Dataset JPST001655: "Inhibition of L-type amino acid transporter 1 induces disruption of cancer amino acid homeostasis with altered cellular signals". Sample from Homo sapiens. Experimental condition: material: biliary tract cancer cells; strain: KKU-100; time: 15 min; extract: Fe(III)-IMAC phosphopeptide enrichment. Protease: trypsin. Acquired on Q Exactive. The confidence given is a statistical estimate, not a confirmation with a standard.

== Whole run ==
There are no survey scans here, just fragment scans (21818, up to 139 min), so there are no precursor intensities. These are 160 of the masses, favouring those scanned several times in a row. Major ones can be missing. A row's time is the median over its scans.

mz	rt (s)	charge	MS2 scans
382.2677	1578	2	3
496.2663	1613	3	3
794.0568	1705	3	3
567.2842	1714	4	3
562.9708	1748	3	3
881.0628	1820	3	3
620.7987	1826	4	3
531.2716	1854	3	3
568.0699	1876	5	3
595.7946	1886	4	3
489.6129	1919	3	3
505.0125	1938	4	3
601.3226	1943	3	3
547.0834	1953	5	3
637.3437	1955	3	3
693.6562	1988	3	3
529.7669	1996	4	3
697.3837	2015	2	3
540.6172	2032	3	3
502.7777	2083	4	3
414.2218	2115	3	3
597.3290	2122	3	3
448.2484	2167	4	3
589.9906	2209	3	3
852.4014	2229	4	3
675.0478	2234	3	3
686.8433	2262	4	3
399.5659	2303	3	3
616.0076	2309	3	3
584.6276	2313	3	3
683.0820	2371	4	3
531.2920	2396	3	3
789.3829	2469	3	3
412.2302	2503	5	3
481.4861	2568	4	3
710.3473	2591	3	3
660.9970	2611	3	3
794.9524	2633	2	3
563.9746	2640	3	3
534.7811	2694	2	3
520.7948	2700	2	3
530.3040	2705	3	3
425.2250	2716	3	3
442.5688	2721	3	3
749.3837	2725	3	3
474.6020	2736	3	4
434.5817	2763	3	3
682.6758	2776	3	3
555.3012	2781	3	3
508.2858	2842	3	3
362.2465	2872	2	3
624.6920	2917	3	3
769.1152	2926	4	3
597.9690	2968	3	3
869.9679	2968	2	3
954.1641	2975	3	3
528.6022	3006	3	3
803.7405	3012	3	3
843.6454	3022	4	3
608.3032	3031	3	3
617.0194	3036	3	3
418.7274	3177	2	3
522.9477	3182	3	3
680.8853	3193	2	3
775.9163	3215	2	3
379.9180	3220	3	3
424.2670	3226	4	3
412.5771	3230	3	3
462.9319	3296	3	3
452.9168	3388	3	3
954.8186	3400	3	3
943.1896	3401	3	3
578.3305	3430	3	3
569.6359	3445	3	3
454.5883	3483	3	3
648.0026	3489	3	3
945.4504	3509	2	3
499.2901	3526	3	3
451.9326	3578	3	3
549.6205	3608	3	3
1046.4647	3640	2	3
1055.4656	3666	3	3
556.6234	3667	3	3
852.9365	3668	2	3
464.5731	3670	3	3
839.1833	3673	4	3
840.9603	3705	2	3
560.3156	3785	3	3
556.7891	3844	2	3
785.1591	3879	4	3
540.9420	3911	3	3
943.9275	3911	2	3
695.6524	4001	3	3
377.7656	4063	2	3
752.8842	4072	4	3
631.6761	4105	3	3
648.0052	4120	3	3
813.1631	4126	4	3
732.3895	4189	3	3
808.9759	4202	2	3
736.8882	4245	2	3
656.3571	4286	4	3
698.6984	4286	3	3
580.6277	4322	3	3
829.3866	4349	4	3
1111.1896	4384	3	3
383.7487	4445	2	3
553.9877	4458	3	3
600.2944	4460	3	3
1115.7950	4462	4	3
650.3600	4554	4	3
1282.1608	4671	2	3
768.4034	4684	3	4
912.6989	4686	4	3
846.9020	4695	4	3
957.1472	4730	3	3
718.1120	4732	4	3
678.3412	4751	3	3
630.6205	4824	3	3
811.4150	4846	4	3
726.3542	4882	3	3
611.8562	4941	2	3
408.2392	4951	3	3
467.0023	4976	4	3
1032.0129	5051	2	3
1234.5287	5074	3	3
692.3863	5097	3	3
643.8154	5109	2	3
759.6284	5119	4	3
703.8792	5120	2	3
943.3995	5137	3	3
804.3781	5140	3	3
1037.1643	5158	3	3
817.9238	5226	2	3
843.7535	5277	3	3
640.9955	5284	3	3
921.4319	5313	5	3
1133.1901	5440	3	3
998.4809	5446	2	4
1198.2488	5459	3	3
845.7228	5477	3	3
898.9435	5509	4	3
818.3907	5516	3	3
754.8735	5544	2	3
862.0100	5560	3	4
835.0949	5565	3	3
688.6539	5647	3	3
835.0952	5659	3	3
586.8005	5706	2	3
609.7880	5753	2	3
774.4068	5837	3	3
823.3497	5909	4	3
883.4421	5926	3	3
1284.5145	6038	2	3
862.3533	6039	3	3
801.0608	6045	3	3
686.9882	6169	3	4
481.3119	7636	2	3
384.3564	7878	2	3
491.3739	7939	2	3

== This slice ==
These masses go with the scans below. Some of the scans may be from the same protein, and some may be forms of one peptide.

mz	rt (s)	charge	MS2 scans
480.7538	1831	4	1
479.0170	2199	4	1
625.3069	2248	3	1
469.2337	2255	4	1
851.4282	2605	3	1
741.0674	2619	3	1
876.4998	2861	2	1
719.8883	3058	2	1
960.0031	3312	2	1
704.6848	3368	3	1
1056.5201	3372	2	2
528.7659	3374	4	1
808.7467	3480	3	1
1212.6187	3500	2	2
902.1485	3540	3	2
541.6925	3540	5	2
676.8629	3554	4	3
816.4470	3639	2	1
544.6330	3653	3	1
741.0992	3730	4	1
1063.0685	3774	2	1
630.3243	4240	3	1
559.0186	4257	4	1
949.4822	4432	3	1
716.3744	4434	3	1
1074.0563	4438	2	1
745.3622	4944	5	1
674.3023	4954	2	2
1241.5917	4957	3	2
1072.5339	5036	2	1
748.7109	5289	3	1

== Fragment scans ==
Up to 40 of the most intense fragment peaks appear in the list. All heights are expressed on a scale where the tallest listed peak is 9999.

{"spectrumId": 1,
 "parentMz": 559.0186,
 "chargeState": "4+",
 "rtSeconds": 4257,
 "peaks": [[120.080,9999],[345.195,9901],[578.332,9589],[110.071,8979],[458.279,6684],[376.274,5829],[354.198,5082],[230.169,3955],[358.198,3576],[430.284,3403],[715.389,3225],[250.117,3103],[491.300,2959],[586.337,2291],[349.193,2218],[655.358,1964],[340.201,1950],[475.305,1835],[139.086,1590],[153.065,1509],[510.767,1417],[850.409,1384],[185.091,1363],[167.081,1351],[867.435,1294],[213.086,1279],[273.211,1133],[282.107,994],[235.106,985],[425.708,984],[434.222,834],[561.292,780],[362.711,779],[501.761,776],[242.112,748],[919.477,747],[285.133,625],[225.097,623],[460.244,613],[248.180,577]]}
Peptide candidates:
1) (tmt)-DLQS(ph)PDFTTGFHSDK(tmt) | 99%
Assigned peaks:
* 376.27 = y1
* 491.30 = y2
* 578.33 = y3
* 715.39 = y4
* 358.20 = y4^2
* 919.48 = y6
* 460.24 = y6^2
* 510.77 = y7^2
* 561.29 = y8^2
* 345.20 = b1
* 458.28 = b2
* 586.34 = b3
* 349.19 = y4-18^2
* 501.76 = y7-18^2
* 655.36 = b4-98
* 867.44 = b6-98
* 430.28 = a2
* 185.09 = internal PD-28
* 213.09 = internal PD
* 225.10 = internal HS
* 285.13 = internal FH
* 110.07 = imm. H
* 120.08 = imm. F
* 230.17 = whole tag

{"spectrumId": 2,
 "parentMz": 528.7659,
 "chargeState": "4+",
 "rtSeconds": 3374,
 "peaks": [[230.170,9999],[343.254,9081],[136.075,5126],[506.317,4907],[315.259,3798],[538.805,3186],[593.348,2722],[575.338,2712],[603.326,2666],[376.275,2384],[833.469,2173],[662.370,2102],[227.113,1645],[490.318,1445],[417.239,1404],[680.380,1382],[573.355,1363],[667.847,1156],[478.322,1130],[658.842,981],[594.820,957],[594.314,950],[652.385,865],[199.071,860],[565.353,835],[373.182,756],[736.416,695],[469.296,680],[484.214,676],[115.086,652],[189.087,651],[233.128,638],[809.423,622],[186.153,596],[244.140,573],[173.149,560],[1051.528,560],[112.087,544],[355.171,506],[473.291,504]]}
Peptide candidates:
1) (tmt)-LYSSEESRPYT(ph)NK(tmt) | 98%
Assigned peaks:
* 376.28 = y1
* 490.32 = y2
* 343.25 = b1
* 506.32 = b2
* 593.35 = b3
* 680.38 = b4
* 809.42 = b5
* 473.29 = y2-17
* 573.36 = y3-98
* 736.42 = y4-98
* 833.47 = y5-98
* 417.24 = y5-98^2
* 538.81 = y7-98^2
* 603.33 = y8-98^2
* 667.85 = y9-98^2
* 575.34 = b3-18
* 662.37 = b4-18
* 315.26 = a1
* 478.32 = a2
* 565.35 = a3
* 652.39 = a4
* 244.14 = internal SR
* 355.17 = internal ESR-18
* 373.18 = internal ESR
* 112.09 = imm. R-17
* 136.08 = imm. Y
* 230.17 = whole tag

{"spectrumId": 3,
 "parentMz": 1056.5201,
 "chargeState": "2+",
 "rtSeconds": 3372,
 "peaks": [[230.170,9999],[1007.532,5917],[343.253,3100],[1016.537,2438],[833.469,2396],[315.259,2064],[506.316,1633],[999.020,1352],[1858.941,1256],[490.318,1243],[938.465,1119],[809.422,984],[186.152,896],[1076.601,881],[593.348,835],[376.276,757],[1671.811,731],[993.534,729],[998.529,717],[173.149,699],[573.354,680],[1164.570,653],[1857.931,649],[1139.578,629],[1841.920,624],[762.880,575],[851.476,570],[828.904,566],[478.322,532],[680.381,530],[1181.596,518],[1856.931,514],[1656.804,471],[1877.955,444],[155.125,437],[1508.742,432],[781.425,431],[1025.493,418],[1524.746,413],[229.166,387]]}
The same neutral mass as scan 2, in a different charge state and at about the same time. The peaks in common include scan 2's b1, b2, b3, b4, b5, y1 and y2.
Peptide candidates:
1) (tmt)-LYSSEESRPYT(ph)NK(tmt) | 99%
Assigned peaks:
* 376.28 = y1
* 490.32 = y2
* 343.25 = b1
* 506.32 = b2
* 593.35 = b3
* 680.38 = b4
* 809.42 = b5
* 938.47 = b6
* 1025.49 = b7
* 1181.60 = b8
* 573.35 = y3-98
* 833.47 = y5-98
* 1076.60 = y7-98
* 1508.74 = y11-98
* 1671.81 = y12-98
* 1164.57 = b8-17
* 1524.75 = b11-98
* 762.88 = b11-98^2
* 315.26 = a1
* 478.32 = a2
* 781.43 = a5
* 1007.53 = precursor-98^2
* 230.17 = whole tag

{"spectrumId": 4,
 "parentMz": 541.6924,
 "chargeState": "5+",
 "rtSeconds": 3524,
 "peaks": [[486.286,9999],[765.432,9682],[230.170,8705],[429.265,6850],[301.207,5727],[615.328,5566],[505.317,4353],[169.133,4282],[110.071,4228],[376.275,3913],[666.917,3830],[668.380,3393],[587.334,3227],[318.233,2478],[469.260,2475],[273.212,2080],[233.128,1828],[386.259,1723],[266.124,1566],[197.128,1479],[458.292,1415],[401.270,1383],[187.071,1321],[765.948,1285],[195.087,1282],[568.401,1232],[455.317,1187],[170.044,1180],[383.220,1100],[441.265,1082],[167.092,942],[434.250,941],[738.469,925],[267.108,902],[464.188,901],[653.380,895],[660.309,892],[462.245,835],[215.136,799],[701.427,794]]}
Peptide candidates:
1) (tmt)-AQGEPVAGHES(ph)PK(tmt)IPYEK(tmt) | 99%
Assigned peaks:
* 376.28 = y1
* 505.32 = y2
* 668.38 = y3
* 765.43 = y4
* 383.22 = y4^2
* 666.92 = y7^2
* 301.21 = b1
* 429.27 = b2
* 486.29 = b3
* 615.33 = b4
* 701.43 = y8-98^2
* 765.95 = y9-98^2
* 469.26 = b3-17
* 273.21 = a1
* 401.27 = a2
* 458.29 = a3
* 587.33 = a4
* 167.09 = internal GH-28
* 169.13 = internal PV-28
* 187.07 = internal GE
* 195.09 = internal GH
* 197.13 = internal PV
* 266.12 = internal AGH
* 267.11 = internal HE
* 455.32 = internal PK(tmt)
* 462.25 = internal PVAGH
* 568.40 = internal PK(tmt)I
* 110.07 = imm. H
* 230.17 = whole tag

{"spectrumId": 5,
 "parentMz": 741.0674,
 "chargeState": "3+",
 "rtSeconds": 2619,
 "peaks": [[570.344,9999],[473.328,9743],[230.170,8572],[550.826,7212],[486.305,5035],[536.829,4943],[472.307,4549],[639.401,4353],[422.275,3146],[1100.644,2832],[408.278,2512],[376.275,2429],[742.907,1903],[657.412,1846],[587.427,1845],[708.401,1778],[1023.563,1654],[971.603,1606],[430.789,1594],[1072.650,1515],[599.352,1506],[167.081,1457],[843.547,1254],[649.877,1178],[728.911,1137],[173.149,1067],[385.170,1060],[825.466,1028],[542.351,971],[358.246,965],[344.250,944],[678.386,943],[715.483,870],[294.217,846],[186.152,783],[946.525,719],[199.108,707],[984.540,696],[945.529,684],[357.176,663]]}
Peptide candidates:
1) (tmt)-K(tmt)QQQEPTGEPS(ph)PK(tmt) | 99%
Assigned peaks:
* 376.28 = y1
* 473.33 = y2
* 587.43 = b1
* 294.22 = b1^2
* 715.48 = b2
* 358.25 = b2^2
* 843.55 = b3
* 422.28 = b3^2
* 971.60 = b4
* 486.31 = b4^2
* 1100.64 = b5
* 550.83 = b5^2
* 599.35 = b6^2
* 649.88 = b7^2
* 678.39 = b8^2
* 742.91 = b9^2
* 542.35 = y3-98
* 639.40 = y4-98
* 825.47 = y6-98
* 1023.56 = y8-98
* 1072.65 = a5
* 708.40 = precursor-98^3
* 199.11 = internal PT
* 385.17 = internal EPTG
* 230.17 = whole tag

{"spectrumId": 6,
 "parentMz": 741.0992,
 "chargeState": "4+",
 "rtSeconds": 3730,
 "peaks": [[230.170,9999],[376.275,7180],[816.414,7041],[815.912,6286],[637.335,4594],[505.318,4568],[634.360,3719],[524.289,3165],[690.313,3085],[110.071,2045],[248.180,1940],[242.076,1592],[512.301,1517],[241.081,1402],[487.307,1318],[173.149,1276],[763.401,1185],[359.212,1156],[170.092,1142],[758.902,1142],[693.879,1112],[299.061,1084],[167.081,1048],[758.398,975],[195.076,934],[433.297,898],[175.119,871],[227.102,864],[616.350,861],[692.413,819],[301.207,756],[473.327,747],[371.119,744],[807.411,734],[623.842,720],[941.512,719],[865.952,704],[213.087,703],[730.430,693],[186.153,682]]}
Peptide candidates: no confident match

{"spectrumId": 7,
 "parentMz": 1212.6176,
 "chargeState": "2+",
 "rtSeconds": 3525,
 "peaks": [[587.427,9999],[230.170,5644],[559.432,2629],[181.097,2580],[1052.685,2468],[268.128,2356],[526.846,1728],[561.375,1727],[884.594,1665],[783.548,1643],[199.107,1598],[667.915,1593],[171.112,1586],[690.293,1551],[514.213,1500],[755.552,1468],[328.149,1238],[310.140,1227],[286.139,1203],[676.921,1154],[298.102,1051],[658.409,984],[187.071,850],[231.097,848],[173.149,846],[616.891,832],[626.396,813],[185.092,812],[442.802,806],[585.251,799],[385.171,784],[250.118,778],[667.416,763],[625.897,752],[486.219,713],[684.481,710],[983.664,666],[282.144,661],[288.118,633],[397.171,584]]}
Peptide candidates:
1) (tmt)-K(tmt)PVTVS(ph)PTTPTSPTEGEAS | 90%
Assigned peaks:
* 690.29 = y7
* 587.43 = b1
* 684.48 = b2
* 783.55 = b3
* 884.59 = b4
* 983.66 = b5
* 288.12 = y3-18
* 1052.69 = b6-98
* 559.43 = a1
* 755.55 = a3
* 268.13 = internal PTS-18
* 286.14 = internal PTS
* 310.14 = internal PTE-18
* 328.15 = internal PTE
* 385.17 = internal PTEG
* 514.21 = internal PTEGE
* 585.25 = internal PTEGEA
* 230.17 = whole tag

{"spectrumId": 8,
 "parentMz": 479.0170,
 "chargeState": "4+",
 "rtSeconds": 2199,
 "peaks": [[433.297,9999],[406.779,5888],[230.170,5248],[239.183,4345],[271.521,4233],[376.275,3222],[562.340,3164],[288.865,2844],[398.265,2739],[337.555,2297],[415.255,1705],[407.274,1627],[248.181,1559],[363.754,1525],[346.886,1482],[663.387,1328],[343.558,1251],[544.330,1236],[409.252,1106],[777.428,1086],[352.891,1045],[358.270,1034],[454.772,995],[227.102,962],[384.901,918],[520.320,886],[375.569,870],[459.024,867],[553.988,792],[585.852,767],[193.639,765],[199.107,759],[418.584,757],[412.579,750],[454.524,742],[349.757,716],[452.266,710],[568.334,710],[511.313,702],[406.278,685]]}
Peptide candidates:
1) (tmt)-RK(tmt)S(ph)PENTEGK(tmt) | 99%
Assigned peaks:
* 376.28 = y1
* 433.30 = y2
* 562.34 = y3
* 663.39 = y4
* 777.43 = y5
* 193.64 = b1^2
* 544.33 = y3-18
* 363.75 = b2-17^2
* 406.78 = b3-98^2
* 454.52 = precursor-98^4
* 199.11 = internal PE-28
* 227.10 = internal PE
* 230.17 = whole tag
* 454.77 = precursor-98^4 M+1

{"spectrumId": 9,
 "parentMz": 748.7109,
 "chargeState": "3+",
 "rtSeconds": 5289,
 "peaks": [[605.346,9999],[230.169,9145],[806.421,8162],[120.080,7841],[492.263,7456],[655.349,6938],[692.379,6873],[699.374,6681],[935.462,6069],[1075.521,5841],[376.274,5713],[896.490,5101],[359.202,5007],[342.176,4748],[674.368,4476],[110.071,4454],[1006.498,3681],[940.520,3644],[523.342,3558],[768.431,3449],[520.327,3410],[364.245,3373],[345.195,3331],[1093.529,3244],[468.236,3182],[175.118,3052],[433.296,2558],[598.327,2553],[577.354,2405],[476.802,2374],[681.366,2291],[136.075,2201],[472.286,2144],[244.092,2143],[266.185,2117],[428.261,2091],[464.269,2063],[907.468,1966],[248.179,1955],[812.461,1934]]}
Peptide candidates:
1) (tmt)-DFLSNEASLGAIGTS(ph)LPSR | 50%
2) (tmt)-DFLSNEASLGAIGT(ph)SLPSR | 45%
Assigned peaks (top candidate):
* 175.12 = y1
* 359.20 = y3
* 472.29 = y4
* 345.20 = b1
* 492.26 = b2
* 605.35 = b3
* 692.38 = b4
* 806.42 = b5
* 935.46 = b6
* 1006.50 = b7
* 1093.53 = b8
* 342.18 = y3-17
* 699.37 = y7-98
* 812.46 = y8-98
* 940.52 = y10-98
* 674.37 = b4-18
* 1075.52 = b8-18
* 464.27 = a2
* 577.35 = a3
* 907.47 = a6
* 244.09 = internal NE
* 120.08 = imm. F
* 230.17 = whole tag

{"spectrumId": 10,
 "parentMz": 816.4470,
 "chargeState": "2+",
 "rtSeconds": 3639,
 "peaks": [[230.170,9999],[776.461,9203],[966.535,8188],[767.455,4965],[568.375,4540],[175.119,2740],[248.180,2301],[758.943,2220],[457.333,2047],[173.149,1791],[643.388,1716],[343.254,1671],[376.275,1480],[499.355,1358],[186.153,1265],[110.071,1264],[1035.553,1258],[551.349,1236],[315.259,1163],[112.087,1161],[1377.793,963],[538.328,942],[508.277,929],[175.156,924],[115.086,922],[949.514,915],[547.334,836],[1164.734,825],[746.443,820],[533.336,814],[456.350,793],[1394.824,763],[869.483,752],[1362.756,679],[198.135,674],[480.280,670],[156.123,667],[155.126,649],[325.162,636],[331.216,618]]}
Peptide candidates:
1) (tmt)-LRS(ph)PPEALVQGR | 99%
Assigned peaks:
* 175.12 = y1
* 643.39 = y6
* 869.48 = y8
* 966.54 = y9
* 343.25 = b1
* 499.36 = b2
* 949.51 = y9-17
* 1035.55 = y10-98
* 568.38 = b3-98
* 538.33 = b8-98^2
* 315.26 = a1
* 767.46 = precursor-98^2
* 508.28 = internal PPEAL
* 112.09 = imm. R-17
* 230.17 = whole tag

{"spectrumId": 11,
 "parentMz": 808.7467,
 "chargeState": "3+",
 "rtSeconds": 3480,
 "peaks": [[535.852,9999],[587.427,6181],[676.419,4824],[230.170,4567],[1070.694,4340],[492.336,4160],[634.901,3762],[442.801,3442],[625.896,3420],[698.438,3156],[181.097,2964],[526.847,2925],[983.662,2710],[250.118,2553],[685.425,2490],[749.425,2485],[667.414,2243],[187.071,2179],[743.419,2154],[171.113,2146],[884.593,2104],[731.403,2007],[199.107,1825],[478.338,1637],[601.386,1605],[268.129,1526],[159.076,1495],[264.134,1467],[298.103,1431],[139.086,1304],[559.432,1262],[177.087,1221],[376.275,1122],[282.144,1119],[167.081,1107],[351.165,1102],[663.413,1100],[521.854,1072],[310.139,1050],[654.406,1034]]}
Peptide candidates:
1) (tmt)-K(tmt)PVTVSPTTPTS(ph)PTEGEAS | 40%
2) (tmt)-K(tmt)PVTVSPTT(ph)PTSPTEGEAS | 30%
3) (tmt)-K(tmt)PVTVSPTTPTSPT(ph)EGEAS | 10%
4) (tmt)-K(tmt)PVTVSPTTPT(ph)SPTEGEAS | 5%
Assigned peaks (top candidate):
* 177.09 = y2
* 587.43 = b1
* 884.59 = b4
* 442.80 = b4^2
* 983.66 = b5
* 492.34 = b5^2
* 1070.69 = b6
* 535.85 = b6^2
* 634.90 = b8^2
* 685.43 = b9^2
* 159.08 = y2-18
* 526.85 = b6-18^2
* 625.90 = b8-18^2
* 676.42 = b9-18^2
* 559.43 = a1
* 171.11 = internal PT-28
* 181.10 = internal PT-18
* 187.07 = internal EG
* 199.11 = internal PT
* 230.17 = whole tag

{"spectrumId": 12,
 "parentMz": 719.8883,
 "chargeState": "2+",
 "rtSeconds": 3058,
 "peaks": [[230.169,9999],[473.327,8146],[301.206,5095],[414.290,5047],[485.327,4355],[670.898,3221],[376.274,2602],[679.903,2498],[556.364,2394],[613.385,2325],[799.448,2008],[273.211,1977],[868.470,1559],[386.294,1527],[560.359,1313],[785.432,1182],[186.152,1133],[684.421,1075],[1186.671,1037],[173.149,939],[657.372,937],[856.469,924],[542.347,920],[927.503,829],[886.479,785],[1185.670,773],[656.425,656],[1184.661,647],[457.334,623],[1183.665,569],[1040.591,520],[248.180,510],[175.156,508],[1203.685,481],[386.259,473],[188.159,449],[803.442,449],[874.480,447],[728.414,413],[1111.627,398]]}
Peptide candidates:
1) (tmt)-ALAAGADS(ph)PK(tmt) | 99%
Assigned peaks:
* 376.27 = y1
* 473.33 = y2
* 301.21 = b1
* 414.29 = b2
* 485.33 = b3
* 556.36 = b4
* 613.39 = b5
* 684.42 = b6
* 799.45 = b7
* 542.35 = y3-98
* 657.37 = y4-98
* 728.41 = y5-98
* 785.43 = y6-98
* 856.47 = y7-98
* 927.50 = y8-98
* 1040.59 = y9-98
* 868.47 = b8-98
* 273.21 = a1
* 386.29 = a2
* 457.33 = a3
* 656.43 = a6
* 670.90 = precursor-98^2
* 230.17 = whole tag

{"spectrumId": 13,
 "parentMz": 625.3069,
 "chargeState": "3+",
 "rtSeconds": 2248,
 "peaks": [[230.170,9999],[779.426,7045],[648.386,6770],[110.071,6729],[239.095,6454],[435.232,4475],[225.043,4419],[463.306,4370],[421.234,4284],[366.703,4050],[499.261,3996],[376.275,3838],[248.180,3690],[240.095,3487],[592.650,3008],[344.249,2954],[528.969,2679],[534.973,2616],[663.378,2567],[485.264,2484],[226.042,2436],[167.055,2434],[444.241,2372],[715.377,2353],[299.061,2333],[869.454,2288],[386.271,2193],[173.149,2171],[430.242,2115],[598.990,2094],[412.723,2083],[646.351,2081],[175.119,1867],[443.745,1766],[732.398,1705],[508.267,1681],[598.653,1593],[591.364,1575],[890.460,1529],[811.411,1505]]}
Peptide candidates:
1) (tmt)-RYNS(ph)HQMGQSK(tmt) | 99%
Assigned peaks:
* 376.28 = y1
* 463.31 = y2
* 591.36 = y3
* 648.39 = y4
* 779.43 = y5
* 386.27 = b1
* 663.38 = b3
* 890.46 = y6-17
* 646.35 = b3-17
* 732.40 = b4-98
* 366.70 = b4-98^2
* 869.45 = b5-98
* 435.23 = b5-98^2
* 499.26 = b6-98^2
* 592.65 = precursor-98^3
* 110.07 = imm. H
* 230.17 = whole tag

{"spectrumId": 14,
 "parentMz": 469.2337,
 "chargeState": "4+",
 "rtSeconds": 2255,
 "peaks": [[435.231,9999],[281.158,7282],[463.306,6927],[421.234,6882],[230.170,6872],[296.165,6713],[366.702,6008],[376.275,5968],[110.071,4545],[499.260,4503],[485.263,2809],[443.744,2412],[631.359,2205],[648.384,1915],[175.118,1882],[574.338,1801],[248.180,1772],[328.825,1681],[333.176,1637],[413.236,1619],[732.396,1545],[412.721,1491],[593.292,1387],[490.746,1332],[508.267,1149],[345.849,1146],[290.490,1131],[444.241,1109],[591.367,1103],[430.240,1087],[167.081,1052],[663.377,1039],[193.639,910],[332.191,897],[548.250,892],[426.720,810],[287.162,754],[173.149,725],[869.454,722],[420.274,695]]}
The same neutral mass as scan 13, in a different charge state and at about the same time. Shared peaks include that scan's b3, y1, y2, y3 and y4.
Peptide candidates:
1) (tmt)-RYNS(ph)HQMGQSK(tmt) | 99%
Assigned peaks:
* 376.28 = y1
* 463.31 = y2
* 591.37 = y3
* 648.38 = y4
* 193.64 = b1^2
* 663.38 = b3
* 332.19 = b3^2
* 548.25 = b6^2
* 574.34 = y3-17
* 631.36 = y4-17
* 732.40 = b4-98
* 366.70 = b4-98^2
* 869.45 = b5-98
* 435.23 = b5-98^2
* 499.26 = b6-98^2
* 593.29 = b8-98^2
* 110.07 = imm. H
* 230.17 = whole tag

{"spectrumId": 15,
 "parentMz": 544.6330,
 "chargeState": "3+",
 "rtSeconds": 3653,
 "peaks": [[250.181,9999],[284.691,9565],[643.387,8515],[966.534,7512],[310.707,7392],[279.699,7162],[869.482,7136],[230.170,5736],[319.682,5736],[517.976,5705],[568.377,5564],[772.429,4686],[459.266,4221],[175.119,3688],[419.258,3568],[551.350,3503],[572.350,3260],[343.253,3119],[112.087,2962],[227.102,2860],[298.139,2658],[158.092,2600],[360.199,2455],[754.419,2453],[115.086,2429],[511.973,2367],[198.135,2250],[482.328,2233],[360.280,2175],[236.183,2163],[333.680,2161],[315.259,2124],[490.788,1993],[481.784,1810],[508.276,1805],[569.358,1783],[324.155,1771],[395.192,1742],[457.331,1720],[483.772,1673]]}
The same neutral mass as scan 10, at another charge and at about the same time. The peaks in common include that scan's b1, y1, y6, y8 and y9.
Peptide candidates:
1) (tmt)-LRS(ph)PPEALVQGR | 99%
Assigned peaks:
* 175.12 = y1
* 360.20 = y3
* 459.27 = y4
* 572.35 = y5
* 643.39 = y6
* 772.43 = y7
* 869.48 = y8
* 966.53 = y9
* 483.77 = y9^2
* 343.25 = b1
* 250.18 = b2^2
* 333.68 = b3^2
* 158.09 = y1-17
* 754.42 = y7-18
* 482.33 = b2-17
* 568.38 = b3-98
* 284.69 = b3-98^2
* 481.78 = b7-98^2
* 315.26 = a1
* 511.97 = precursor-98^3
* 227.10 = internal PE
* 298.14 = internal PEA
* 324.16 = internal PPE
* 395.19 = internal PPEA
* 508.28 = internal PPEAL
* 112.09 = imm. R-17
* 230.17 = whole tag

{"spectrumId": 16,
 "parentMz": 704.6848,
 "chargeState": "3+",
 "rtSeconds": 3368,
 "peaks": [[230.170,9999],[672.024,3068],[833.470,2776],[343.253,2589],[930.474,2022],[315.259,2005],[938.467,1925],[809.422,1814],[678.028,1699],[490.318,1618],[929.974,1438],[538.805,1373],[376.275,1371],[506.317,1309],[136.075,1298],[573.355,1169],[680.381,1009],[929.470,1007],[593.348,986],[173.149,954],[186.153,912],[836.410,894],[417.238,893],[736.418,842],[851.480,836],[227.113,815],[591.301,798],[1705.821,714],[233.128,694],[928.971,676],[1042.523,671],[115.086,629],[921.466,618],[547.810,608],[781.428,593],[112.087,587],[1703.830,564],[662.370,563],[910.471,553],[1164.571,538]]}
The same neutral mass as scan 2, in a different charge state and at about the same time. The peaks in common include scan 2's b1, b2, b3, b4, b5, y1 and y2.
Peptide candidates:
1) (tmt)-LYSSEESRPYT(ph)NK(tmt) | 99%
Assigned peaks:
* 376.28 = y1
* 490.32 = y2
* 343.25 = b1
* 506.32 = b2
* 593.35 = b3
* 680.38 = b4
* 809.42 = b5
* 938.47 = b6
* 591.30 = b8^2
* 573.36 = y3-98
* 736.42 = y4-98
* 833.47 = y5-98
* 417.24 = y5-98^2
* 538.81 = y7-98^2
* 836.41 = y12-98^2
* 662.37 = b4-18
* 1164.57 = b8-17
* 315.26 = a1
* 781.43 = a5
* 910.47 = a6
* 672.02 = precursor-98^3
* 112.09 = imm. R-17
* 136.08 = imm. Y
* 230.17 = whole tag

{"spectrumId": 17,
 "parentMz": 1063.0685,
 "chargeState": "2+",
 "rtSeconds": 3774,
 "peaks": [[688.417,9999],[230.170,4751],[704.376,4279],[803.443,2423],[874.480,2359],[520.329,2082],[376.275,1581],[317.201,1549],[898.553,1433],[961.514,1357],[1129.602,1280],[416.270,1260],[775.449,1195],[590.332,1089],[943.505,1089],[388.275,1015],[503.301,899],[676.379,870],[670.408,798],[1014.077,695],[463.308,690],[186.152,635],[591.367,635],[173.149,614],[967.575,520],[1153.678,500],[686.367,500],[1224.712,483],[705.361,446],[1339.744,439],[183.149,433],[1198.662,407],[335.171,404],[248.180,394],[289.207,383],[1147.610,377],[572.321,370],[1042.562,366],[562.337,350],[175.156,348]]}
Peptide candidates:
1) (tmt)-SVSSNVASVS(ph)PIPAGSK(tmt) | 99%
Assigned peaks:
* 376.28 = y1
* 463.31 = y2
* 520.33 = y3
* 591.37 = y4
* 688.42 = y5
* 898.55 = y7
* 317.20 = b1
* 416.27 = b2
* 503.30 = b3
* 590.33 = b4
* 704.38 = b5
* 803.44 = b6
* 874.48 = b7
* 961.51 = b8
* 670.41 = y5-18
* 967.58 = y8-98
* 1153.68 = y10-98
* 1224.71 = y11-98
* 572.32 = b4-18
* 686.37 = b5-18
* 943.51 = b8-18
* 1042.56 = b9-18
* 1129.60 = b10-98
* 1339.74 = b12-98
* 289.21 = a1
* 388.28 = a2
* 562.34 = a4
* 676.38 = a5
* 775.45 = a6
* 1014.08 = precursor-98^2
* 230.17 = whole tag

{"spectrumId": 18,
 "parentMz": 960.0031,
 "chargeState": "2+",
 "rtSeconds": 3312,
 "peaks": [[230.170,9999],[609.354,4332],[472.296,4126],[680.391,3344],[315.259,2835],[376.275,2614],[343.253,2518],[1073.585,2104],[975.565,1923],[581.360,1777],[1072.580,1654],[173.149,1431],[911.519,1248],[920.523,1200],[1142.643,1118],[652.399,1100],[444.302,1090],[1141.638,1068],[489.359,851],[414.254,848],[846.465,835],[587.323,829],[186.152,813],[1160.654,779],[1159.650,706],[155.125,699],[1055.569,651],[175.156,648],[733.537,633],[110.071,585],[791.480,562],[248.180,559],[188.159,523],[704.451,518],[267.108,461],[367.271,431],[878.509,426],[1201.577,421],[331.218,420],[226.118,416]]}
Peptide candidates:
1) (tmt)-IEHAPS(ph)PSSGGTLK(tmt) | 99%
Assigned peaks:
* 376.28 = y1
* 489.36 = y2
* 704.45 = y5
* 791.48 = y6
* 878.51 = y7
* 975.57 = y8
* 343.25 = b1
* 472.30 = b2
* 609.35 = b3
* 680.39 = b4
* 1141.64 = y10-98
* 846.47 = b6-98
* 315.26 = a1
* 444.30 = a2
* 581.36 = a3
* 652.40 = a4
* 267.11 = internal EH
* 110.07 = imm. H
* 230.17 = whole tag
* 1142.64 = y10-98 M+1

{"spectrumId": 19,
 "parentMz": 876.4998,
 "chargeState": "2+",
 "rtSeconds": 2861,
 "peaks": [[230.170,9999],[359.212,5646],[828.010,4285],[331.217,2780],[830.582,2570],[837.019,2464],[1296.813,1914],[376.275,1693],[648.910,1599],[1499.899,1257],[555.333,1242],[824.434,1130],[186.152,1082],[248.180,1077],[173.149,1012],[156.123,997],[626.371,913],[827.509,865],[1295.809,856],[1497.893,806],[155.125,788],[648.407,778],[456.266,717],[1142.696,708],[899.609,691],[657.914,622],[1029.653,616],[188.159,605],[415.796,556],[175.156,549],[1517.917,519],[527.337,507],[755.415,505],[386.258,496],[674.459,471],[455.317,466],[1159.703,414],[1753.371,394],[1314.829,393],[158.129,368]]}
Peptide candidates:
1) (tmt)-EPVAES(ph)PK(tmt)K(tmt) | 99%
Assigned peaks:
* 376.28 = y1
* 830.58 = y3
* 359.21 = b1
* 456.27 = b2
* 555.33 = b3
* 626.37 = b4
* 755.42 = b5
* 899.61 = y4-98
* 1295.81 = y8-98
* 648.41 = y8-98^2
* 824.43 = b6-98
* 331.22 = a1
* 527.34 = a3
* 827.51 = precursor-98^2
* 230.17 = whole tag

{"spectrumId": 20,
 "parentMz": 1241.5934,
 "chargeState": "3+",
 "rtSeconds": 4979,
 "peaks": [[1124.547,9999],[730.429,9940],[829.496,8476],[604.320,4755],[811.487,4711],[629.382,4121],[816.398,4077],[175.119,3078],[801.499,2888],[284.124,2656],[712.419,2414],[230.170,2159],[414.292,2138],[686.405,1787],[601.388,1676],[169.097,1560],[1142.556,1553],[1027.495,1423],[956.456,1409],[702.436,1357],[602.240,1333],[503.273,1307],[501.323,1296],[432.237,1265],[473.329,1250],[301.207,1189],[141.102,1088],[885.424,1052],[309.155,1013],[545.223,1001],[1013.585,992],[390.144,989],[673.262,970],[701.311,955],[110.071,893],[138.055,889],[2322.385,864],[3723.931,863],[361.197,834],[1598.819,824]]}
Peptide candidates:
1) (tmt)-ALSQTVPSSGTNGVSLPADC(cam)TGAVPAAS(ph)PDTAAWR via the M+1 peak | 99%
Assigned peaks:
* 175.12 = y1
* 361.20 = y2
* 432.24 = y3
* 503.27 = y4
* 604.32 = y5
* 816.40 = y7
* 301.21 = b1
* 414.29 = b2
* 501.32 = b3
* 629.38 = b4
* 730.43 = b5
* 829.50 = b6
* 1013.59 = b8
* 885.42 = y8-98
* 956.46 = y9-98
* 1027.50 = y10-98
* 1124.55 = y11-98
* 712.42 = b5-18
* 811.49 = b6-18
* 1598.82 = b15-17
* 473.33 = a3
* 601.39 = a4
* 702.44 = a5
* 801.50 = a6
* 141.10 = internal PA-28
* 169.10 = internal PA
* 284.12 = internal PAD
* 390.14 = internal C(cam)TGA
* 230.17 = whole tag

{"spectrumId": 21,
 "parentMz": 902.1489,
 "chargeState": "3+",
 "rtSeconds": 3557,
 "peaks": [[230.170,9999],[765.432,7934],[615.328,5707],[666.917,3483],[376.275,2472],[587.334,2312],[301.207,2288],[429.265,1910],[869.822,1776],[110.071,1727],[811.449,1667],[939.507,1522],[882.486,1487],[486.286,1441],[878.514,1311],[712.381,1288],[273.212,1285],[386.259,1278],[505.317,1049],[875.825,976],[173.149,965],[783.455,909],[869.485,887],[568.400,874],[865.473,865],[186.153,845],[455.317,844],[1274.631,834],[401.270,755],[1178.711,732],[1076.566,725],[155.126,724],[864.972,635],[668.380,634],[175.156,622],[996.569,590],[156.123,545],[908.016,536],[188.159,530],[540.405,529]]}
The same neutral mass as scan 4, at another charge. Shared peaks include that scan's b2, b3, b4, y1, y2, y3, y4 and y7^2.
Peptide candidates:
1) (tmt)-AQGEPVAGHES(ph)PK(tmt)IPYEK(tmt) | 99%
Assigned peaks:
* 376.28 = y1
* 505.32 = y2
* 668.38 = y3
* 765.43 = y4
* 878.51 = y5
* 666.92 = y7^2
* 301.21 = b1
* 429.27 = b2
* 486.29 = b3
* 615.33 = b4
* 712.38 = b5
* 811.45 = b6
* 882.49 = b7
* 939.51 = b8
* 1076.57 = b9
* 996.57 = y14-98^2
* 1274.63 = b11-98
* 864.97 = b13-98^2
* 273.21 = a1
* 401.27 = a2
* 587.33 = a4
* 783.46 = a6
* 869.49 = precursor-98^3
* 455.32 = internal PK(tmt)
* 568.40 = internal PK(tmt)I
* 110.07 = imm. H
* 230.17 = whole tag
* 865.47 = b13-98^2 M+1
* 869.82 = precursor-98^3 M+1

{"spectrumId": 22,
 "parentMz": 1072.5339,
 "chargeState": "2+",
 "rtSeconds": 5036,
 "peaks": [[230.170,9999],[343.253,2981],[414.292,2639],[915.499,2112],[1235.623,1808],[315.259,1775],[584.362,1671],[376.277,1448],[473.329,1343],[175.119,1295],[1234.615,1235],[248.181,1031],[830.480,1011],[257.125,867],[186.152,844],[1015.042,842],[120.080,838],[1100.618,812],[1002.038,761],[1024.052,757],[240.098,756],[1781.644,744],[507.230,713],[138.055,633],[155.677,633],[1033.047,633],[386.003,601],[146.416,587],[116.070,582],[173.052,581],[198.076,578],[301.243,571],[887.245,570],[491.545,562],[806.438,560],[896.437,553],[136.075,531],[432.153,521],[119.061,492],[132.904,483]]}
Peptide candidates:
1) (tmt)-IATS(ph)LDGFDVASVQQQR | 70%
2) (tmt)-IAT(ph)SLDGFDVASVQQQR | 20%
Assigned peaks (top candidate):
* 175.12 = y1
* 915.50 = y8
* 1234.62 = y11
* 343.25 = b1
* 414.29 = b2
* 584.36 = b4-98
* 315.26 = a1
* 120.08 = imm. F
* 230.17 = whole tag
* 1235.62 = y11 M+1

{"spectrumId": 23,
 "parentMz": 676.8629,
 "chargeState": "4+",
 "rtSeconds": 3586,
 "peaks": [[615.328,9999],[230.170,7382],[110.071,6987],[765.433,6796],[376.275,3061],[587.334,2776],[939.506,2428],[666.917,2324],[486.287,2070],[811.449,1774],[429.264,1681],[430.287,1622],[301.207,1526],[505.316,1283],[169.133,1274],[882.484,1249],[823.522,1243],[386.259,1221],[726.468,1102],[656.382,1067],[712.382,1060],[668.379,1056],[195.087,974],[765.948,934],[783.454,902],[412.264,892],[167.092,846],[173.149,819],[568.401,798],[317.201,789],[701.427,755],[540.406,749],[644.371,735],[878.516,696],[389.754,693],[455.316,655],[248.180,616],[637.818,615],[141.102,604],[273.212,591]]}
Same neutral mass as scan 21, at another charge and at about the same time. Recurring here: scan 21's b7, b8, y1, y2, y3, y4, y5 and y7^2.
Peptide candidates:
1) (tmt)-AQGEPVAGHES(ph)PK(tmt)IPYEK(tmt) | 99%
Assigned peaks:
* 376.28 = y1
* 505.32 = y2
* 668.38 = y3
* 765.43 = y4
* 878.52 = y5
* 666.92 = y7^2
* 301.21 = b1
* 429.26 = b2
* 486.29 = b3
* 615.33 = b4
* 712.38 = b5
* 811.45 = b6
* 882.48 = b7
* 939.51 = b8
* 701.43 = y8-98^2
* 765.95 = y9-98^2
* 637.82 = b11-98^2
* 273.21 = a1
* 587.33 = a4
* 783.45 = a6
* 167.09 = internal GH-28
* 195.09 = internal GH
* 455.32 = internal PK(tmt)
* 568.40 = internal PK(tmt)I
* 110.07 = imm. H
* 230.17 = whole tag

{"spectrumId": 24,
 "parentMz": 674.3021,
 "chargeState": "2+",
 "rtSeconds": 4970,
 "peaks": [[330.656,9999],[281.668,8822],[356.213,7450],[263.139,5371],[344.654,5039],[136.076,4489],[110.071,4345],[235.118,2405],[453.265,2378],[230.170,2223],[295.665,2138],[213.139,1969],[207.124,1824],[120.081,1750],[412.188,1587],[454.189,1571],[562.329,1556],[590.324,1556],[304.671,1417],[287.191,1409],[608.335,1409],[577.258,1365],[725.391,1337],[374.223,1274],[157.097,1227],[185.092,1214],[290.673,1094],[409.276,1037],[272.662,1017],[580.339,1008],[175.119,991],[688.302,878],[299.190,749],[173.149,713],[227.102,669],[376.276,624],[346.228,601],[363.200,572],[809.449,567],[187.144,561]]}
Peptide candidates:
1) (tmt)-GS(ph)PHYFSPF | 98%
Assigned peaks:
* 263.14 = y2
* 287.19 = b1
* 454.19 = b2
* 688.30 = b4
* 344.65 = b4^2
* 356.21 = b2-98
* 453.27 = b3-98
* 590.32 = b4-98
* 295.67 = b4-98^2
* 157.10 = internal SP-28
* 185.09 = internal SP
* 207.12 = internal PH-28
* 235.12 = internal PH
* 110.07 = imm. H
* 120.08 = imm. F
* 136.08 = imm. Y
* 230.17 = whole tag

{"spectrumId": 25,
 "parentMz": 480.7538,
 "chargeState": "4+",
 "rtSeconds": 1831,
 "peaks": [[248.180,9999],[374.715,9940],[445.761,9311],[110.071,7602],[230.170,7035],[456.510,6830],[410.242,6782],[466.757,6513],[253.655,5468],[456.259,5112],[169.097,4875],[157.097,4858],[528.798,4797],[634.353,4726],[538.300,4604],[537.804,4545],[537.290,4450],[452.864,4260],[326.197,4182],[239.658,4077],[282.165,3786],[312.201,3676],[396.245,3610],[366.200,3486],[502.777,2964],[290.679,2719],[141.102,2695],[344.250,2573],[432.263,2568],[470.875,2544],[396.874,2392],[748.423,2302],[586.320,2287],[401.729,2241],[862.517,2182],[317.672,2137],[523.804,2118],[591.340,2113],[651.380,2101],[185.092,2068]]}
Peptide candidates:
1) (tmt)-RHGAPAAPS(ph)PPPRGSR | 65%
2) (tmt)-RHGAPAAPSPPPRGS(ph)R | 25%
Assigned peaks (top candidate):
* 290.68 = b3^2
* 326.20 = b4^2
* 410.24 = b6^2
* 445.76 = b7^2
* 748.42 = y7-18
* 374.72 = y7-18^2
* 466.76 = y9-98^2
* 586.32 = y12-98^2
* 253.66 = b2-17^2
* 282.17 = b3-17^2
* 401.73 = b6-17^2
* 528.80 = b9-98^2
* 456.26 = precursor-98^4
* 141.10 = internal AP-28
* 169.10 = internal AP
* 110.07 = imm. H
* 230.17 = whole tag
* 456.51 = precursor-98^4 M+1

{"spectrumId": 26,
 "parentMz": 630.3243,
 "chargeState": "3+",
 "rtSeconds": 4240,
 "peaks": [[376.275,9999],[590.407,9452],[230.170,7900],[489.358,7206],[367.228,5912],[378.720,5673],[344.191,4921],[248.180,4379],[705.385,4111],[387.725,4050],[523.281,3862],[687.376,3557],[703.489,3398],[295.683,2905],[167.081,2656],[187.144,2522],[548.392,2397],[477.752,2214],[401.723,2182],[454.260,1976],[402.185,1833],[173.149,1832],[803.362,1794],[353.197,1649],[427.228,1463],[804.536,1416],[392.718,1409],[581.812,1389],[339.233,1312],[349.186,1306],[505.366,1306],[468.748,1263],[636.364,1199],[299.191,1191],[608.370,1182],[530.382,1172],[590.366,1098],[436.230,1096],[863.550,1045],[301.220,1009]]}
Peptide candidates:
1) (tmt)-HSS(ph)IS(ph)PSTLTLK(tmt) | 95%
Assigned peaks:
* 376.28 = y1
* 489.36 = y2
* 590.41 = y3
* 703.49 = y4
* 804.54 = y5
* 367.23 = b1
* 454.26 = b2
* 523.28 = b3-98
* 636.36 = b4-98
* 803.36 = b5-98
* 402.19 = b5-98^2
* 339.23 = a1
* 230.17 = whole tag

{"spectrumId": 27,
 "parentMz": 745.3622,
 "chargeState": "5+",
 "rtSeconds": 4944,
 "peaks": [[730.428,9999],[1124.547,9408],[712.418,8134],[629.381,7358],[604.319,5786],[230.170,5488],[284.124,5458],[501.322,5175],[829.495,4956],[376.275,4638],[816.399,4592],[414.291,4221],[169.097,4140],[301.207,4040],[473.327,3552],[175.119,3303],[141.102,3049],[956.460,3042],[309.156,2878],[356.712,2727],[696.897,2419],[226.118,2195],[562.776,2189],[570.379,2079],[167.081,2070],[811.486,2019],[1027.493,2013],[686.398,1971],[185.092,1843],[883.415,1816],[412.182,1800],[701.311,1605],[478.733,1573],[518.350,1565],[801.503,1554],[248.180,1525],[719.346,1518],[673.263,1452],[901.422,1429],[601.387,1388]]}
Peptide candidates:
1) (tmt)-ALSQTVPSSGTNGVSLPADC(cam)TGAVPAAS(ph)PDTAAWR via the M+1 peak | 90%
Assigned peaks:
* 175.12 = y1
* 604.32 = y5
* 719.35 = y6
* 816.40 = y7
* 301.21 = b1
* 414.29 = b2
* 501.32 = b3
* 629.38 = b4
* 730.43 = b5
* 829.50 = b6
* 956.46 = y9-98
* 478.73 = y9-98^2
* 1027.49 = y10-98
* 1124.55 = y11-98
* 562.78 = y11-98^2
* 712.42 = b5-18
* 811.49 = b6-18
* 473.33 = a3
* 601.39 = a4
* 801.50 = a6
* 141.10 = internal PA-28
* 167.08 = internal PS-18
* 169.10 = internal PA
* 185.09 = internal PS
* 284.12 = internal PAD
* 230.17 = whole tag

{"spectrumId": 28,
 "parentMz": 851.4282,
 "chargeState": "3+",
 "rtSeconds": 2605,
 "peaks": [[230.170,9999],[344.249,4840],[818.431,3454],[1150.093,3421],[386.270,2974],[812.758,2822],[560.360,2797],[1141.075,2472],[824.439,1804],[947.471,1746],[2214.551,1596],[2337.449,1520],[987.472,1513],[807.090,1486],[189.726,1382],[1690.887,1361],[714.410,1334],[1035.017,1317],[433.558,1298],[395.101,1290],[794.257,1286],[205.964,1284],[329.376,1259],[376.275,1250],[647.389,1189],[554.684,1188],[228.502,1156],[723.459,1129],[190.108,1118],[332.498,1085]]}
Peptide candidates: not identified

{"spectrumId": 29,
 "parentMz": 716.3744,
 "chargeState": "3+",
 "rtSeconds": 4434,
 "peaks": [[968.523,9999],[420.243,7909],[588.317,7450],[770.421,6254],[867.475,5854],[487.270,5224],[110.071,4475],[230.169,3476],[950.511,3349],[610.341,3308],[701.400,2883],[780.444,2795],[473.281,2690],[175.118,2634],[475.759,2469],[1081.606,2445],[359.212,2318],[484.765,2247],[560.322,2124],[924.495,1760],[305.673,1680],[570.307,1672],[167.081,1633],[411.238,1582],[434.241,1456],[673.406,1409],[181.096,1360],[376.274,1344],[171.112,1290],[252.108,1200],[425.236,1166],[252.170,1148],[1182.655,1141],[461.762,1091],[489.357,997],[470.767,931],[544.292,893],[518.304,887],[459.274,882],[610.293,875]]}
Peptide candidates:
1) (tmt)-EQTLS(ph)PTITSGLHNIAR | 95%
Assigned peaks:
* 175.12 = y1
* 473.28 = y4
* 610.34 = y5
* 305.67 = y5^2
* 780.44 = y7
* 867.48 = y8
* 434.24 = y8^2
* 968.52 = y9
* 484.77 = y9^2
* 1081.61 = y10
* 1182.66 = y11
* 359.21 = b1
* 487.27 = b2
* 588.32 = b3
* 701.40 = b4
* 425.24 = y8-18^2
* 950.51 = y9-18
* 475.76 = y9-18^2
* 570.31 = b3-18
* 770.42 = b5-98
* 459.27 = a2
* 560.32 = a3
* 673.41 = a4
* 171.11 = internal GL
* 252.11 = internal HN
* 110.07 = imm. H
* 230.17 = whole tag

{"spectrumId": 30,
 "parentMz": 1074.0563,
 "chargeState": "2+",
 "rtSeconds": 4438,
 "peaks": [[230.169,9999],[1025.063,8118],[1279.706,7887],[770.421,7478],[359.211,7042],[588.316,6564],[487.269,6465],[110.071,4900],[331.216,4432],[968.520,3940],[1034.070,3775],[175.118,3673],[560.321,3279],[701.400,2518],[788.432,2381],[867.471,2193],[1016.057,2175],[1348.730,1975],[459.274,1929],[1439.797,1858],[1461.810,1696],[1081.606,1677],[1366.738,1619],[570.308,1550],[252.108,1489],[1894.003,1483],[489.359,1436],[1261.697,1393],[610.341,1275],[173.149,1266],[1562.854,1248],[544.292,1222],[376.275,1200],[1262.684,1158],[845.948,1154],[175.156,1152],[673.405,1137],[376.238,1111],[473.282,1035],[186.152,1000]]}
Same neutral mass as scan 29, at another charge and at about the same time. The peaks in common include scan 29's b3, b4, y1, y4, y5, y8, y9 and y10.
Peptide candidates:
1) (tmt)-EQTLS(ph)PTITSGLHNIAR | 90%
2) (tmt)-EQTLSPT(ph)ITSGLHNIAR | 5%
Assigned peaks (top candidate):
* 175.12 = y1
* 473.28 = y4
* 610.34 = y5
* 867.47 = y8
* 968.52 = y9
* 1081.61 = y10
* 1279.71 = y12
* 359.21 = b1
* 487.27 = b2
* 588.32 = b3
* 701.40 = b4
* 1261.70 = y12-18
* 1262.68 = y12-17
* 1348.73 = y13-98
* 1461.81 = y14-98
* 1562.85 = y15-98
* 570.31 = b3-18
* 770.42 = b5-98
* 1439.80 = b12-98
* 845.95 = b14-98^2
* 331.22 = a1
* 459.27 = a2
* 560.32 = a3
* 673.41 = a4
* 1025.06 = precursor-98^2
* 252.11 = internal HN
* 110.07 = imm. H
* 230.17 = whole tag

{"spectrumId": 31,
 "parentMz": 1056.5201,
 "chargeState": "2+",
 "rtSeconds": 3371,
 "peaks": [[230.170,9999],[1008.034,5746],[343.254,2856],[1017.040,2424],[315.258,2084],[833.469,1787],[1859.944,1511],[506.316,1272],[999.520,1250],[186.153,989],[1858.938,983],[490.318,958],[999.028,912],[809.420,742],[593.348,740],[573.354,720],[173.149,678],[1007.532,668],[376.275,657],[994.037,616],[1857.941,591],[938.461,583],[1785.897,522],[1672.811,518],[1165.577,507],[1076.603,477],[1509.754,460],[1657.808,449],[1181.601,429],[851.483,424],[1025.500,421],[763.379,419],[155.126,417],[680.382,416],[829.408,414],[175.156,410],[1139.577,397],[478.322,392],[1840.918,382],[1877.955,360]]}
The same precursor as scan 3 and at about the same time. Shared peaks include scan 3's b3, b4, b5, b6, b7, b8, y1 and y2.
Peptide candidates:
1) (tmt)-LYSSEESRPYT(ph)NK(tmt) | 98%
Assigned peaks:
* 376.28 = y1
* 490.32 = y2
* 343.25 = b1
* 506.32 = b2
* 593.35 = b3
* 680.38 = b4
* 809.42 = b5
* 938.46 = b6
* 1025.50 = b7
* 1181.60 = b8
* 573.35 = y3-98
* 833.47 = y5-98
* 1076.60 = y7-98
* 315.26 = a1
* 478.32 = a2
* 1007.53 = precursor-98^2
* 230.17 = whole tag

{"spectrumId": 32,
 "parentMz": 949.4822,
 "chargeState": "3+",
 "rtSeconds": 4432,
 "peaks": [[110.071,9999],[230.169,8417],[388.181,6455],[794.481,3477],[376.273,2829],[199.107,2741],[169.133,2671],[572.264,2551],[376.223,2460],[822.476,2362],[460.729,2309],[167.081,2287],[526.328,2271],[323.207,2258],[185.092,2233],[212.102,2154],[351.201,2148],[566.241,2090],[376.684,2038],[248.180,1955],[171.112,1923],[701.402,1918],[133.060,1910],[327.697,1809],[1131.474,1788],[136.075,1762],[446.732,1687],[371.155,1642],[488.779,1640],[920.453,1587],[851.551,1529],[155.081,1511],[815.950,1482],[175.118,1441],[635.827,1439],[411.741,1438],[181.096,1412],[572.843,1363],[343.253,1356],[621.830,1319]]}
Peptide candidates:
1) (tmt)-RAS(ph)AGPAPGPVVTAEGLHPSLPSPTGN | 90%
Assigned peaks:
* 133.06 = y1
* 388.18 = y4
* 572.26 = y6
* 376.68 = b5^2
* 920.45 = b7
* 460.73 = b7^2
* 635.83 = b11^2
* 371.16 = y4-17
* 526.33 = b3-98
* 327.70 = b5-98^2
* 376.22 = b6-98^2
* 822.48 = b7-98
* 411.74 = b7-98^2
* 488.78 = b9-98^2
* 155.08 = internal GP
* 167.08 = internal PS-18
* 171.11 = internal GL
* 181.10 = internal PT-18
* 185.09 = internal PS
* 199.11 = internal PT
* 351.20 = internal PGPV
* 110.07 = imm. H
* 230.17 = whole tag

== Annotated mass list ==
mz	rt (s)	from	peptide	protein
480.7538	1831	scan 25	(tmt)-RHGAPAAPS(ph)PPPRGSR (site uncertain)	TBC1D10B
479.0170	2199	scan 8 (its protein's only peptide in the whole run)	(tmt)-RK(tmt)S(ph)PENTEGK(tmt)	HMGN3 (rests on one peptide)
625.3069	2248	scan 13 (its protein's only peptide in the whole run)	(tmt)-RYNS(ph)HQMGQSK(tmt)	FBXO38 (rests on one peptide)
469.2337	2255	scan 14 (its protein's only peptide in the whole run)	(tmt)-RYNS(ph)HQMGQSK(tmt)	FBXO38 (rests on one peptide)
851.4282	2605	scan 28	no label	-
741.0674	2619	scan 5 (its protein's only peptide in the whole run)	(tmt)-K(tmt)QQQEPTGEPS(ph)PK(tmt)	HMGA2 (rests on one peptide)
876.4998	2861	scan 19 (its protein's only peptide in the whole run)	(tmt)-EPVAES(ph)PK(tmt)K(tmt)	LENG8 (rests on one peptide)
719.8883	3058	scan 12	(tmt)-ALAAGADS(ph)PK(tmt)	TBC1D10B
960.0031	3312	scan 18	(tmt)-IEHAPS(ph)PSSGGTLK(tmt)	CDK13
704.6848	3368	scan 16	(tmt)-LYSSEESRPYT(ph)NK(tmt)	CDK13
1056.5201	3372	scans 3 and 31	(tmt)-LYSSEESRPYT(ph)NK(tmt)	CDK13
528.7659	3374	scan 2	(tmt)-LYSSEESRPYT(ph)NK(tmt)	CDK13
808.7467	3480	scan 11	(tmt)-K(tmt)PVTVSPTTPTS(ph)PTEGEAS (site uncertain)	DYNC1LI1
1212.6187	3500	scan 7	(tmt)-K(tmt)PVTVS(ph)PTTPTSPTEGEAS	DYNC1LI1
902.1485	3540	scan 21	(tmt)-AQGEPVAGHES(ph)PK(tmt)IPYEK(tmt)	SEC31A
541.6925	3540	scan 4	(tmt)-AQGEPVAGHES(ph)PK(tmt)IPYEK(tmt)	SEC31A
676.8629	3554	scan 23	(tmt)-AQGEPVAGHES(ph)PK(tmt)IPYEK(tmt)	SEC31A
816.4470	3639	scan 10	(tmt)-LRS(ph)PPEALVQGR	LIMA1
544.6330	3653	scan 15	(tmt)-LRS(ph)PPEALVQGR	LIMA1
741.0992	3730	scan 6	no label	-
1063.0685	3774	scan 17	(tmt)-SVSSNVASVS(ph)PIPAGSK(tmt)	DYNC1LI1
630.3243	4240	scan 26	(tmt)-HSS(ph)IS(ph)PSTLTLK(tmt)	CDK13
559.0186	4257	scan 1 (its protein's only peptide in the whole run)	(tmt)-DLQS(ph)PDFTTGFHSDK(tmt)	IBTK (rests on one peptide)
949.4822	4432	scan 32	(tmt)-RAS(ph)AGPAPGPVVTAEGLHPSLPSPTGN	TBC1D10B
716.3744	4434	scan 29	(tmt)-EQTLS(ph)PTITSGLHNIAR	SEC31A
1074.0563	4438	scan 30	(tmt)-EQTLS(ph)PTITSGLHNIAR (site uncertain)	SEC31A
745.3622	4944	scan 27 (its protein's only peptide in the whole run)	(tmt)-ALSQTVPSSGTNGVSLPADC(cam)TGAVPAAS(ph)PDTAAWR via the M+1 peak	RANBP3 (rests on one peptide)
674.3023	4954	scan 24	(tmt)-GS(ph)PHYFSPF	SRSF9
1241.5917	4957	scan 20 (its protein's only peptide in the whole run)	(tmt)-ALSQTVPSSGTNGVSLPADC(cam)TGAVPAAS(ph)PDTAAWR via the M+1 peak	RANBP3 (rests on one peptide)
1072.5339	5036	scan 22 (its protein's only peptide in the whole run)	(tmt)-IATS(ph)LDGFDVASVQQQR (site uncertain)	PLIN3 (rests on one peptide)
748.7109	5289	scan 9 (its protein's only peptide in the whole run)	(tmt)-DFLSNEASLGAIGTS(ph)LPSR (site uncertain)	ANKIB1 (rests on one peptide)

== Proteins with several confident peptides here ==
- Scans 2, 3, 16, 18, 26 and 31: 3 peptides of Cyclin-dependent kinase 13 (CDK13, Q14004). These scans cover residues 435-446, 520-533 and 861-873 of its 1512 residues.
- Scans 4, 21, 23, 29 and 30: 2 peptides of Protein transport protein Sec31A (SEC31A, O94979). These scans cover residues 789-806 and 1159-1175 of its 1220 residues.
- Scans 7, 11 and 17: 2 peptides of Cytoplasmic dynein 1 light intermediate chain 1 (DYNC1LI1, Q9Y6G9). These scans cover residues 412-428 and 505-523 of its 523 residues.
- Scans 12, 25 and 32: 3 peptides of TBC1 domain family member 10B (TBC1D10B, Q4KMP7). These scans cover residues 14-29, 125-134 and 685-711 of its 808 residues.